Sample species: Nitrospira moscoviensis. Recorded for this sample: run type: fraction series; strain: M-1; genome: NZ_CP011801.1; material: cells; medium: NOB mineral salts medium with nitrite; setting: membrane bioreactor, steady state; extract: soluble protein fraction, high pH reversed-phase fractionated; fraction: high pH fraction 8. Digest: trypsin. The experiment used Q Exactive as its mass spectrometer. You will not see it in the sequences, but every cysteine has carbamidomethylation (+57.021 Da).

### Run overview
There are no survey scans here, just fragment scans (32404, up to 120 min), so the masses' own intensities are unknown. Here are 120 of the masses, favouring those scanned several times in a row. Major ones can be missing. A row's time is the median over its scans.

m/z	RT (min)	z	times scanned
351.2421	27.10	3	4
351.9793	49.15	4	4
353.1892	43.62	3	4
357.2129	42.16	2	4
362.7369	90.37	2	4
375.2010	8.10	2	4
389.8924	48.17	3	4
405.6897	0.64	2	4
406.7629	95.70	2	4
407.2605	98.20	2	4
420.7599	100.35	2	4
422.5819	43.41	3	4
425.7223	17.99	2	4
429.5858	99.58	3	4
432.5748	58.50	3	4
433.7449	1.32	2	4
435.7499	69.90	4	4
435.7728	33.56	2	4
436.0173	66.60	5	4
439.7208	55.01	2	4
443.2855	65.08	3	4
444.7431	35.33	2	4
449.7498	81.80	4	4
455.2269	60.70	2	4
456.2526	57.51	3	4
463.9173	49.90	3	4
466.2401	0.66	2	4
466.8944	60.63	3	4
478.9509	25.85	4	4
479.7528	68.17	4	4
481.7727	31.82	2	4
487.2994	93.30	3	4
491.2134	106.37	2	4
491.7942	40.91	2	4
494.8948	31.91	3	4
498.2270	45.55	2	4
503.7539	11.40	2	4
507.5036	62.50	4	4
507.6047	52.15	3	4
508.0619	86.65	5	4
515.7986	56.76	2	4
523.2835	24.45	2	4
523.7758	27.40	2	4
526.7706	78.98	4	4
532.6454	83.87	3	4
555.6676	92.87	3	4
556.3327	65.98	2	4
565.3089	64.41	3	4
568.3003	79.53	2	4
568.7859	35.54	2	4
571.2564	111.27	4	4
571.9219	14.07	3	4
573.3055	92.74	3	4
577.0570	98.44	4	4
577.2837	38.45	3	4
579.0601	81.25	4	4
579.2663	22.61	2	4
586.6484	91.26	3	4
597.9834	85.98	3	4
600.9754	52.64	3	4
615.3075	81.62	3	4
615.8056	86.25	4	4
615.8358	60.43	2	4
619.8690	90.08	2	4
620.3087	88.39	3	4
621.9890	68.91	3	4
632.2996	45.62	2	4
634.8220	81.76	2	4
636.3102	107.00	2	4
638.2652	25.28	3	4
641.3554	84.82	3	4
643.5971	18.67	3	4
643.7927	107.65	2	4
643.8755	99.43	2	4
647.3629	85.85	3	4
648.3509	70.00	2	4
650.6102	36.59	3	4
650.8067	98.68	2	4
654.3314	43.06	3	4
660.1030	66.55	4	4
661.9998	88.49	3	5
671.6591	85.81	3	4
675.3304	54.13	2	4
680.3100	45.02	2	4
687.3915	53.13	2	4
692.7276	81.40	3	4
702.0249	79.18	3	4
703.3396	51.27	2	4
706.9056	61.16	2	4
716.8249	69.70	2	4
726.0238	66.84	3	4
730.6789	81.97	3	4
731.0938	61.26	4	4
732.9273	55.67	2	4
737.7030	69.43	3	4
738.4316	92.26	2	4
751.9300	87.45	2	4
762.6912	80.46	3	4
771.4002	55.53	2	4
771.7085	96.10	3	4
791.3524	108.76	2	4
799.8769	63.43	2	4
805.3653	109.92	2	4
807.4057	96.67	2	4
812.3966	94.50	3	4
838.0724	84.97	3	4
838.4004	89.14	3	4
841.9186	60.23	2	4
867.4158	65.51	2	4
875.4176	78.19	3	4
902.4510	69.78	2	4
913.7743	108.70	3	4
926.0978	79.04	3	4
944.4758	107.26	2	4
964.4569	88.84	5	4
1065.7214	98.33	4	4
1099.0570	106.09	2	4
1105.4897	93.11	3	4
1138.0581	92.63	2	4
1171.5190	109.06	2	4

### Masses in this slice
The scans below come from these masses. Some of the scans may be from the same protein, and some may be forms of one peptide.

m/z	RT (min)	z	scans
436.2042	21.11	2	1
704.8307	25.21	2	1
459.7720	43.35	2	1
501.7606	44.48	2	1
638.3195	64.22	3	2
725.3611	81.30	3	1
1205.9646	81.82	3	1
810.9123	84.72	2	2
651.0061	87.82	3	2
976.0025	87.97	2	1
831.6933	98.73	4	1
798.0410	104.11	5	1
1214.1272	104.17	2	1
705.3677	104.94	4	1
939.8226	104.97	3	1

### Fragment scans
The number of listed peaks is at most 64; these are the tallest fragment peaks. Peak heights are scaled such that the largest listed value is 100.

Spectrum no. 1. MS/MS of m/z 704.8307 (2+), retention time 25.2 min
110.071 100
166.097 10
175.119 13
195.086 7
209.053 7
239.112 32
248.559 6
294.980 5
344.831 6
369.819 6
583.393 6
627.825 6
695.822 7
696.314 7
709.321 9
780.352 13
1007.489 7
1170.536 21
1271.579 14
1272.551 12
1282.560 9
Possible peptides:
- HTYNLAYQNER (very high, 99%)
From: Methyltransferase type 11 domain-containing protein (NITMOv2_3496, A0A0K2GG07)
Fragment assignments: {"y1 +R": 175.119, "y5": 709.321, "y6 +A": 780.352, "y8 +NL": 1007.489, "y9 +Y": 1170.536, "y10 +T": 1271.579, "b2 +HT": 239.112, "prec-H2O^2": 695.822, "prec-NH3^2": 696.314, "immonium H": 110.071}

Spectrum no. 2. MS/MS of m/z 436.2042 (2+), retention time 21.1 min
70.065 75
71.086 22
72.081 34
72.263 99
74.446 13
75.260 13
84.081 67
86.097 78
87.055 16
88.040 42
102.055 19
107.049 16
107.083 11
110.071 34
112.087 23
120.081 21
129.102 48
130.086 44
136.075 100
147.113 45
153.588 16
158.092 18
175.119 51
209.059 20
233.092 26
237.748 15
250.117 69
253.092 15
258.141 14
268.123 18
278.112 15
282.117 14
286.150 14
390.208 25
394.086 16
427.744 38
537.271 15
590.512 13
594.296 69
Possible peptides:
- NYGFSQR (very high, 99%)
From: Methyltransferase type 11 domain-containing protein (NITMOv2_3496, A0A0K2GG07)
Fragment assignments: {"y1 +R": 175.119, "y3 +SQ": 390.208, "y4 +F": 537.271, "y5 +G": 594.296, "b2 +NY": 278.112, "y1-NH3": 158.092, "y2-NH3": 286.150, "a1": 87.055, "a2": 250.117, "immonium R-NH3": 112.087, "immonium F": 120.081, "immonium Y": 136.075}

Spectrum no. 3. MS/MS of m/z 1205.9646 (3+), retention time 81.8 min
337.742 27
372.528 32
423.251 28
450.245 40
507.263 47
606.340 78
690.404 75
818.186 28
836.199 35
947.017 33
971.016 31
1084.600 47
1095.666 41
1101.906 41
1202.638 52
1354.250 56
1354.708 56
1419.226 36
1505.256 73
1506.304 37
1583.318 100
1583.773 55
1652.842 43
Possible peptides:
- AAAVHGVATMMTAHVLYPALDDQRPATLSPAIIGR selected as M+1 (low, 60%)
- something unlisted (low, 40%)
From: Beta-N-acetylglucosaminidase (nagZ, A0A0K2G6R4), if the peptide is right
Fragment assignments: {"y11": 1095.666, "y13^2 +QR": 690.404, "y26^2": 1419.226, "y28^2 +AT": 1505.256, "y30^2 +GV": 1583.318, "b5": 450.245, "b6 +G": 507.263, "b7 +V": 606.340}

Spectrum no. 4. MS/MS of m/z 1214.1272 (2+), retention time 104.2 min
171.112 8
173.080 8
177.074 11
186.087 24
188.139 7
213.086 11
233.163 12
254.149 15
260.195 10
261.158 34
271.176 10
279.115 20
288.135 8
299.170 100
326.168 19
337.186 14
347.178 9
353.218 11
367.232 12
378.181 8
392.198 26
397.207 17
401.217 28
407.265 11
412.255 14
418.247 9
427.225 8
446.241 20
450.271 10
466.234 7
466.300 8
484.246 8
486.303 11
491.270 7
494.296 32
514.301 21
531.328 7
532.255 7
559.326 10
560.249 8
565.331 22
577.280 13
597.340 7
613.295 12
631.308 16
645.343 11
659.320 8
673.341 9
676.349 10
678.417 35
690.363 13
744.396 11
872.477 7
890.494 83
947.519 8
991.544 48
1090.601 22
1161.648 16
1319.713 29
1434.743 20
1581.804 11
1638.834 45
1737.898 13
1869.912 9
Possible peptides:
- IGQLFMVGFDGTAVTPDLASFIK (very high, 99%)
From: Beta-N-acetylglucosaminidase (nagZ, A0A0K2G6R4)
Fragment assignments: {"y2 +IK": 260.195, "y3 +F": 407.265, "y4 +S": 494.296, "y5 +A": 565.331, "y6 +L": 678.417, "y8 +PD": 890.494, "y9 +T": 991.544, "y10 +V": 1090.601, "y11 +A": 1161.648, "y13 +GT": 1319.713, "y14 +D": 1434.743, "y15 +F": 1581.804, "y16 +G": 1638.834, "y17 +V": 1737.898, "b2 +IG": 171.112, "b3 +Q": 299.170, "b4 +L": 412.255, "b5 +F": 559.326, "b6 +M": 690.363, "y8-H2O": 872.477, "b6-NH3": 673.341, "a3": 271.176, "a5": 531.328, "internal GQ": 186.087, "internal PD": 213.086, "internal LF-CO": 233.163, "internal LF": 261.158, "internal FM": 279.115, "internal MVG": 288.135, "internal PDL": 326.168, "internal FMV": 378.181, "internal LFM": 392.198, "internal PDLA": 397.207, "internal GQLF": 446.241, "internal LFMV": 491.270, "internal PDLASF": 631.308}

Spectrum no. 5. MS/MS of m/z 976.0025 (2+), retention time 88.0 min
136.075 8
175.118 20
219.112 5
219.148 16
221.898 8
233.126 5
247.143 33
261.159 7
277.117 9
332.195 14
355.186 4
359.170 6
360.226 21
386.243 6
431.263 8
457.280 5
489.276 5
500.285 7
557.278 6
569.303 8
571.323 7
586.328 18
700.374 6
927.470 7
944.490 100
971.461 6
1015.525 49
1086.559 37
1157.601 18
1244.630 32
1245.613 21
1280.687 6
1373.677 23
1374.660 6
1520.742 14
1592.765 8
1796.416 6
Possible peptides:
- VFLAFESAAAPFNPSQVR (very high, 99%)
From: UDP-N-acetylglucosamine--N-acetylmuramyl-(pentapeptide) pyrophosphoryl-undecaprenol N-acetylglucosamine transferase (murG, A0A0K2G7X5)
Fragment assignments: {"y1 +R": 175.118, "y4 +SQV": 489.276, "y5 +P": 586.328, "y6 +N": 700.374, "y8 +PF": 944.490, "y9 +A": 1015.525, "y10 +A": 1086.559, "y11 +A": 1157.601, "y12 +S": 1244.630, "y13 +E": 1373.677, "y14 +F": 1520.742, "b2 +VF": 247.143, "b3 +L": 360.226, "b4 +A": 431.263, "y5-NH3": 569.303, "y8-NH3": 927.470, "a2": 219.148, "internal AF": 219.112, "internal FL": 261.159, "internal FE": 277.117, "internal FLA": 332.195, "internal PFN": 359.170}

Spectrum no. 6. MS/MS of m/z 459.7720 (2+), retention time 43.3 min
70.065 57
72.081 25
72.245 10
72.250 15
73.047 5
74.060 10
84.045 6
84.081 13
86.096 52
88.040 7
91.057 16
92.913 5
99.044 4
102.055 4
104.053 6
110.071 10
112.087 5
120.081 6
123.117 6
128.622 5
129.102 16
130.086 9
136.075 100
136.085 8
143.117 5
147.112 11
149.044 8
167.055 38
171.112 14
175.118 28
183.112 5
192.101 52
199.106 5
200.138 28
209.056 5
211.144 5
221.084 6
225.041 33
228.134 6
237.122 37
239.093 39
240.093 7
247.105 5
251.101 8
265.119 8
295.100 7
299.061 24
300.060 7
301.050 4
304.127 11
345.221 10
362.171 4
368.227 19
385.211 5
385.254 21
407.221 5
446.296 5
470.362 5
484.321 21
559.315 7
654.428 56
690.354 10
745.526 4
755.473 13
Possible peptides:
- YTGLVPLR (very high, 99%)
From: Putative Ferredoxin reductase (NITMOv2_4316, A0A0K2GJ76)
Fragment assignments: {"y1 +R": 175.118, "y3 +PL": 385.254, "y4 +V": 484.321, "y6 +GL": 654.428, "y7 +T": 755.473, "b2 +YT": 265.119, "y3-NH3": 368.227, "b2-H2O": 247.105, "b3-H2O": 304.127, "a2": 237.122, "internal GL-CO": 143.117, "internal GL": 171.112, "internal PL": 211.144, "immonium P": 70.065, "immonium V": 72.081, "immonium T": 74.060, "immonium L/I": 86.096, "immonium R-NH3": 112.087, "immonium Y": 136.075}

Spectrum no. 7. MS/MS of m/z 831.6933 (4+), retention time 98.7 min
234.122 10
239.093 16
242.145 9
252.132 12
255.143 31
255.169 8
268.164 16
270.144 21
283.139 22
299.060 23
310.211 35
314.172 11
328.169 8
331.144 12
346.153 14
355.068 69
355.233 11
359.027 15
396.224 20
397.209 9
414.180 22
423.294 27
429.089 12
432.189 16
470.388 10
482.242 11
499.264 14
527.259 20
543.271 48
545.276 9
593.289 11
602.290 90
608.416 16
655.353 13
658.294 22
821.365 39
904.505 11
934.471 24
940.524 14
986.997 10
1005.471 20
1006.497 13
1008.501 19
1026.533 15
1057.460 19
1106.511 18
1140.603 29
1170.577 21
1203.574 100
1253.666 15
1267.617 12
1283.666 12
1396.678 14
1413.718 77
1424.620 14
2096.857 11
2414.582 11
Possible peptides:
- AGAMTIAELTACGKPVILIPLPTAIYDHQMK (high, 90%)
From: UDP-N-acetylglucosamine--N-acetylmuramyl-(pentapeptide) pyrophosphoryl-undecaprenol N-acetylglucosamine transferase (murG, A0A0K2G7X5)
Fragment assignments: {"y4": 543.271, "y5 +D": 658.294, "y6 +Y": 821.365, "y8 +AI": 1005.471, "y9 +T": 1106.511, "y10 +P": 1203.574, "y10^2": 602.290, "y12 +PL": 1413.718, "b4": 331.144, "b5 +T": 432.189, "b6 +I": 545.276, "y10-H2O^2": 593.289, "y12-NH3": 1396.678, "b5-H2O": 414.180, "b6-H2O": 527.259, "internal PTA-H2O": 252.132, "internal PTA": 270.144, "internal PVI": 310.211, "internal CGK": 346.153, "internal PVIL": 423.294}

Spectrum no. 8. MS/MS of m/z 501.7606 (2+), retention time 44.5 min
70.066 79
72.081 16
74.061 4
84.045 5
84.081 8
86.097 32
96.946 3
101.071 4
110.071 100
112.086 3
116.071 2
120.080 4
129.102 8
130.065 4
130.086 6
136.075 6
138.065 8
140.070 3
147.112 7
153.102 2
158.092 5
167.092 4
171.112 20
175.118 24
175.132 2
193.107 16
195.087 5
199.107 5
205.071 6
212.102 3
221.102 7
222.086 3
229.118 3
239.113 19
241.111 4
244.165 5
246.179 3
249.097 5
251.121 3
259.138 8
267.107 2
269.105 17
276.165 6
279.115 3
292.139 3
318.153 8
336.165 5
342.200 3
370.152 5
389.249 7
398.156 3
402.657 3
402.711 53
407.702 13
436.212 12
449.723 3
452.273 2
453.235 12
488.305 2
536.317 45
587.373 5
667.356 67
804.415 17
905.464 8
Possible peptides:
- PTHMFLTR (very high, 99%)
From: Pyruvoyl-dependent arginine decarboxylase AaxB (pdaD, A0A0K2GIA2)
Fragment assignments: {"y1 +R": 175.118, "y2 +T": 276.165, "y3 +L": 389.249, "y4 +F": 536.317, "y5 +M": 667.356, "y6 +H": 804.415, "y6^2": 402.711, "y7 +T": 905.464, "y7^2": 453.235, "b2 +PT": 199.107, "b3 +H": 336.165, "y1-NH3": 158.092, "y2-NH3": 259.138, "b3-H2O": 318.153, "a2": 171.112, "internal TH-H2O": 221.102, "internal TH": 239.113, "internal HM-CO": 241.111, "internal MF-CO": 251.121, "internal HM": 269.105, "internal MF": 279.115, "internal THM": 370.152, "immonium P": 70.066, "immonium T": 74.061, "immonium L/I": 86.097, "immonium H": 110.071, "immonium R-NH3": 112.086, "immonium F": 120.080}

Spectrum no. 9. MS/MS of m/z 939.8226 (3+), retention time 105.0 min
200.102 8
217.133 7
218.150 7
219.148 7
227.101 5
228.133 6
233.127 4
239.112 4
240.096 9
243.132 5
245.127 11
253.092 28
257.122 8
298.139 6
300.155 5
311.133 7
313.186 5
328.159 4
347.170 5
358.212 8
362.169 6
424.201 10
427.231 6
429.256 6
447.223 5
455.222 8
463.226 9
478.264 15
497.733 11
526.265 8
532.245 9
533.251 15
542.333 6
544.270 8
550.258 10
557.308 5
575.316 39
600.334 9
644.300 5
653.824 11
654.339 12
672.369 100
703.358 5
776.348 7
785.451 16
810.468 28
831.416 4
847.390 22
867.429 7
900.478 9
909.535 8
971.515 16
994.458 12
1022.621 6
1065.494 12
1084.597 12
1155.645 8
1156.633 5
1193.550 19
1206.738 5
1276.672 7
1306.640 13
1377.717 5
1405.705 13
Possible peptides:
- HDPISPEAFAQLVQQAIADLPPPYAK selected as M+1 (very high, 99%)
From: Metallopeptidase family protein (NITMOv2_2262, A0A0K2GCK5)
Fragment assignments: {"y2 +AK": 218.150, "y4 +PY": 478.264, "y5 +P": 575.316, "y6 +P": 672.369, "y7 +L": 785.451, "y8 +D": 900.478, "y9 +A": 971.515, "y10 +I": 1084.597, "y11 +A": 1155.645, "b2 +HD": 253.092, "b4 +PI": 463.226, "b5 +S": 550.258, "b7 +PE": 776.348, "b8 +A": 847.390, "b8^2": 424.201, "b9 +F": 994.458, "b9^2": 497.733, "b10 +A": 1065.494, "b10^2": 533.251, "b11 +Q": 1193.550, "b12 +L": 1306.640, "b12^2": 653.824, "b13 +V": 1405.705, "b13^2": 703.358, "b15^2 +QQ": 831.416, "b5-H2O": 532.245, "a13": 1377.717, "internal AQ": 200.102, "internal PE": 227.101, "internal VQ": 228.133, "internal QQ": 257.122, "internal PEA": 298.139, "internal IAD": 300.155, "internal AQL": 313.186, "internal QQA": 328.159, "internal FAQ": 347.170, "internal VQQA": 427.231, "internal PPPYA": 526.265, "internal PEAFAQ": 644.300}

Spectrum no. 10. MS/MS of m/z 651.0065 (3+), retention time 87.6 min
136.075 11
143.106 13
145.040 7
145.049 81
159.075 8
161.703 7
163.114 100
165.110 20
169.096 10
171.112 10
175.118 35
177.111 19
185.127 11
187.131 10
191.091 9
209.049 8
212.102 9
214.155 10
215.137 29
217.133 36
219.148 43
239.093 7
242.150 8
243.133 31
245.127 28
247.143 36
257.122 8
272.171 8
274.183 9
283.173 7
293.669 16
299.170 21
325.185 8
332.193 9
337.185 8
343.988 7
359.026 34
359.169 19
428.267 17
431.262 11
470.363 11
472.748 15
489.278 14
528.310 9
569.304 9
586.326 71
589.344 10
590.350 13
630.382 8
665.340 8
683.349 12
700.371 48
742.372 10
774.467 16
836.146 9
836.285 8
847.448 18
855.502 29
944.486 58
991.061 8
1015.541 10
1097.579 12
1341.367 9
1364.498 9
The same neutral mass as scan 5, at another charge and at about the same time. Recurring here: that scan's b2, b4, y1, y4, y5, y6, y8 and y9.
Possible peptides:
- VFLAFESAAAPFNPSQVR (very high, 99%)
From: UDP-N-acetylglucosamine--N-acetylmuramyl-(pentapeptide) pyrophosphoryl-undecaprenol N-acetylglucosamine transferase (murG, A0A0K2G7X5)
Fragment assignments: {"y1 +R": 175.118, "y2 +V": 274.183, "y4 +SQ": 489.278, "y5 +P": 586.326, "y5^2": 293.669, "y6 +N": 700.371, "y7 +F": 847.448, "y8 +P": 944.486, "y8^2": 472.748, "y9 +A": 1015.541, "b2 +VF": 247.143, "b4 +LA": 431.262, "y5-NH3": 569.304, "y6-NH3": 683.349, "a2": 219.148, "internal FLA": 332.193, "internal PFN": 359.169}

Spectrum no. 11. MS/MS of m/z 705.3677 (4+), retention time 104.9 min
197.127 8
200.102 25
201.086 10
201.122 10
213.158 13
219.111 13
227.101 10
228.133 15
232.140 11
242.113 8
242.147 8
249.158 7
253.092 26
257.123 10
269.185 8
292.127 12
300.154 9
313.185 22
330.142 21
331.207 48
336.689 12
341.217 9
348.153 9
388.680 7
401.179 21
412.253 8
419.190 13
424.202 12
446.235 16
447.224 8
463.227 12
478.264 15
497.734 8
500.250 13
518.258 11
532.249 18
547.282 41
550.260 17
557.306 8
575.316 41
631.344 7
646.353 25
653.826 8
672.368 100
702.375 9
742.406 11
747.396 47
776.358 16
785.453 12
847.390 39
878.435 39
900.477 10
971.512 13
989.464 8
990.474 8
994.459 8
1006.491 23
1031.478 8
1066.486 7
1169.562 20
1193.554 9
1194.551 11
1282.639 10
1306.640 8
Possible peptides:
- HDPISPEAFAQLVQQAIADLPPPYAK selected as M+2 (high, 90%)
- HDPISPEAFAQLVQ[Deamidated]QAIADLPPPYAK selected as M+1 (very low, 5%)
- HDPISPEAFAQLVQQ[Deamidated]AIADLPPPYAK selected as M+1 (very low, 5%)
From: Metallopeptidase family protein (NITMOv2_2262, A0A0K2GCK5)
Fragment assignments (best match): {"y4": 478.264, "y5 +P": 575.316, "y6 +P": 672.368, "y6^2": 336.689, "y7 +L": 785.453, "y8 +D": 900.477, "y9 +A": 971.512, "b2 +HD": 253.092, "b4 +PI": 463.227, "b5 +S": 550.260, "b7 +PE": 776.358, "b7^2": 388.680, "b8 +A": 847.390, "b8^2": 424.202, "b9 +F": 994.459, "b9^2": 497.734, "b11 +AQ": 1193.554, "b12 +L": 1306.640, "b12^2": 653.826, "y2-NH3": 201.122, "y14-NH3^2": 747.396, "b5-H2O": 532.249, "internal AQ": 200.102, "internal EA": 201.086, "internal LV": 213.158, "internal AF": 219.111, "internal PE": 227.101, "internal VQ": 228.133, "internal QL": 242.147, "internal QQ": 257.123, "internal IAD": 300.154, "internal AQL": 313.185, "internal EAF-H2O": 330.142, "internal QLV": 341.217, "internal EAF": 348.153, "internal AQLV": 412.253, "internal EAFA": 419.190, "b11 isotope": 1194.551}

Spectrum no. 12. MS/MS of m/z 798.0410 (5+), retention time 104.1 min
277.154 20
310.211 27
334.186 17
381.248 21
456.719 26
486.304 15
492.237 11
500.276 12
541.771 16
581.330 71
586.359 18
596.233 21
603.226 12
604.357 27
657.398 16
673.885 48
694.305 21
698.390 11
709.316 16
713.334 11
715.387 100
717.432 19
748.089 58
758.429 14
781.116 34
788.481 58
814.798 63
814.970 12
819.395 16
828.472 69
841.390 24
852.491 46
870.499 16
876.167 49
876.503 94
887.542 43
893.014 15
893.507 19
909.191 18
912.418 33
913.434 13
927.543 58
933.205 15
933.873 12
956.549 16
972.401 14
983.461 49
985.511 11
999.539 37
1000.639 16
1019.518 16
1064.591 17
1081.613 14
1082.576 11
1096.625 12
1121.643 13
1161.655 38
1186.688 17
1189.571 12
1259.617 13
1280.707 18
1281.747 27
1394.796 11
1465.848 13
Possible peptides:
- YLPLVATDDEAAVALTVGMLRPLIDGKPHVLPLLCGR selected as M+2 (high, 90%)
From: Putative Ferredoxin reductase (NITMOv2_4316, A0A0K2GJ76)
Fragment assignments: {"y6": 715.387, "y7 +L": 828.472, "y8 +V": 927.543, "y9 +H": 1064.591, "y10 +P": 1161.655, "y10^2": 581.330, "y12^2 +GK": 673.885, "y16^2": 893.014, "y20^2": 1121.643, "y20^3": 748.089, "y21^3 +V": 781.116, "y22^3 +T": 814.798, "y23^3 +L": 852.491, "y24^3 +A": 876.167, "y25^3 +V": 909.191, "y27^3 +AA": 956.549, "b2 +YL": 277.154, "b5 +PLV": 586.359, "b6 +A": 657.398, "b12": 1259.617, "internal PLV": 310.211, "internal PHV": 334.186, "internal PLVA": 381.248, "y24^3 isotope": 876.503, "y16^2 isotope": 893.507}

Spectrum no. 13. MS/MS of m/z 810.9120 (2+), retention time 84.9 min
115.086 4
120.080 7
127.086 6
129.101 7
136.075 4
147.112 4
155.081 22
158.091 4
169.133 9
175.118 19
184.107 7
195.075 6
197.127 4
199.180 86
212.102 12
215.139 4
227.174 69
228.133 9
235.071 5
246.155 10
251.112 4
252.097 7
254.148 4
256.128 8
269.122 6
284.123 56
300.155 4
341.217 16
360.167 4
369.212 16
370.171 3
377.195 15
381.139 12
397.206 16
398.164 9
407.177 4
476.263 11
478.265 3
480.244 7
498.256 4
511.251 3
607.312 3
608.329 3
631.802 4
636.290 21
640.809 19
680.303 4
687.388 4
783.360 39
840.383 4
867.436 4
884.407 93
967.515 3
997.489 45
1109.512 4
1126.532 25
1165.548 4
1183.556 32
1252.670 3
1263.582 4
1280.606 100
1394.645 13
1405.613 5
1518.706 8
Possible peptides:
- LLNPGEITFCVMAR (very high, 99%)
From: Pyruvoyl-dependent arginine decarboxylase AaxB (pdaD, A0A0K2GIA2)
Fragment assignments: {"y1 +R": 175.118, "y2 +A": 246.155, "y3 +M": 377.195, "y4 +V": 476.263, "y5 +C": 636.290, "y6 +F": 783.360, "y7 +T": 884.407, "y8 +I": 997.489, "y9 +E": 1126.532, "y10 +G": 1183.556, "y11 +P": 1280.606, "y11^2": 640.809, "y12 +N": 1394.645, "b2 +LL": 227.174, "b3 +N": 341.217, "y1-NH3": 158.091, "y3-NH3": 360.167, "y9-NH3": 1109.512, "y10-H2O": 1165.548, "y11-NH3": 1263.582, "y11-H2O^2": 631.802, "b5-NH3": 478.265, "b9-H2O": 967.515, "a2": 199.180, "internal PG-CO": 127.086, "internal PG": 155.081, "internal NP-CO": 184.107, "internal IT-H2O": 197.127, "internal NP": 212.102, "internal IT": 215.139, "internal LN": 228.133, "internal NPG": 269.122, "internal PGE": 284.123, "internal GEI": 300.155, "internal PGEI": 397.206, "internal NPGE": 398.164, "internal PGEIT": 498.256, "immonium F": 120.080}

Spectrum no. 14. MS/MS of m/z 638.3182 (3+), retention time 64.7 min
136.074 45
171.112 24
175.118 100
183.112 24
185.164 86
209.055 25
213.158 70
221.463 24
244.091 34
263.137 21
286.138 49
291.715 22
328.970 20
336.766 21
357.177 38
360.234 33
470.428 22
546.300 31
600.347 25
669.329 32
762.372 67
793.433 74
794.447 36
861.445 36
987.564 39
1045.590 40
Possible peptides: none found

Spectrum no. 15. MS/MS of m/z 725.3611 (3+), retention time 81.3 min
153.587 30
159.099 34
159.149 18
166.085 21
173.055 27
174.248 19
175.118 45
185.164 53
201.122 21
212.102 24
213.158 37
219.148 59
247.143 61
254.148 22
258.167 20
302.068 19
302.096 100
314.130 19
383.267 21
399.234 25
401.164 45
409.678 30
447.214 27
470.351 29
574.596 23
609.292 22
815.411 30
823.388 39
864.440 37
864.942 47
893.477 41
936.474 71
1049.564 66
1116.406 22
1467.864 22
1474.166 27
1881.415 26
Possible peptides: no reliable match

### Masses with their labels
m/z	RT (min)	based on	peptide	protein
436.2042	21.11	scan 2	NYGFSQR	Methyltransferase type 11 domain-containing protein (A0A0K2GG07)
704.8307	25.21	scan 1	HTYNLAYQNER	Methyltransferase type 11 domain-containing protein (A0A0K2GG07)
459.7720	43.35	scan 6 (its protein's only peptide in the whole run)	YTGLVPLR	Putative Ferredoxin reductase (A0A0K2GJ76) (rests on one peptide)
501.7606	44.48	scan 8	PTHMFLTR	pdaD
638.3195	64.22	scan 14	unassigned	-
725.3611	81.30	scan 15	unassigned	-
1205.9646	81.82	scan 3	AAAVHGVATMMTAHVLYPALDDQRPATLSPAIIGR selected as M+1 (uncertain)	nagZ, if the peptide is right
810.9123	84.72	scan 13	LLNPGEITFCVMAR	pdaD
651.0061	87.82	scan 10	VFLAFESAAAPFNPSQVR	murG
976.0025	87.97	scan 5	VFLAFESAAAPFNPSQVR	murG
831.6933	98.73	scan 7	AGAMTIAELTACGKPVILIPLPTAIYDHQMK	murG
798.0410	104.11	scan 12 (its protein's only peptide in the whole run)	YLPLVATDDEAAVALTVGMLRPLIDGKPHVLPLLCGR selected as M+2	Putative Ferredoxin reductase (A0A0K2GJ76) (rests on one peptide)
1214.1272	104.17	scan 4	IGQLFMVGFDGTAVTPDLASFIK	nagZ
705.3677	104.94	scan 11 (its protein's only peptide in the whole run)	HDPISPEAFAQLVQQAIADLPPPYAK selected as M+2	Metallopeptidase family protein (A0A0K2GCK5) (rests on one peptide)
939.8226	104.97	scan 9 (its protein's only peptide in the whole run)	HDPISPEAFAQLVQQAIADLPPPYAK selected as M+1	Metallopeptidase family protein (A0A0K2GCK5) (rests on one peptide)

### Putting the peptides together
- Scans 1 and 2: 2 peptides of Methyltransferase type 11 domain-containing protein (NITMOv2_3496, A0A0K2GG07). These scans cover residues 58-68 and 97-103 of its 241 residues.
- Scans 5, 7 and 10: 2 peptides of UDP-N-acetylglucosamine--N-acetylmuramyl-(pentapeptide) pyrophosphoryl-undecaprenol N-acetylglucosamine transferase (murG, A0A0K2G7X5). These scans cover residues 141-158 and 265-295 of its 375 residues.
- Scans 6 and 12: 2 peptides of Putative Ferredoxin reductase (NITMOv2_4316, A0A0K2GJ76). These scans cover residues 118-125 and 170-206 of its 233 residues.
- Scans 8 and 13: 2 peptides of Pyruvoyl-dependent arginine decarboxylase AaxB (pdaD, A0A0K2GIA2). These scans cover residues 3-10 and 58-71 of its 189 residues.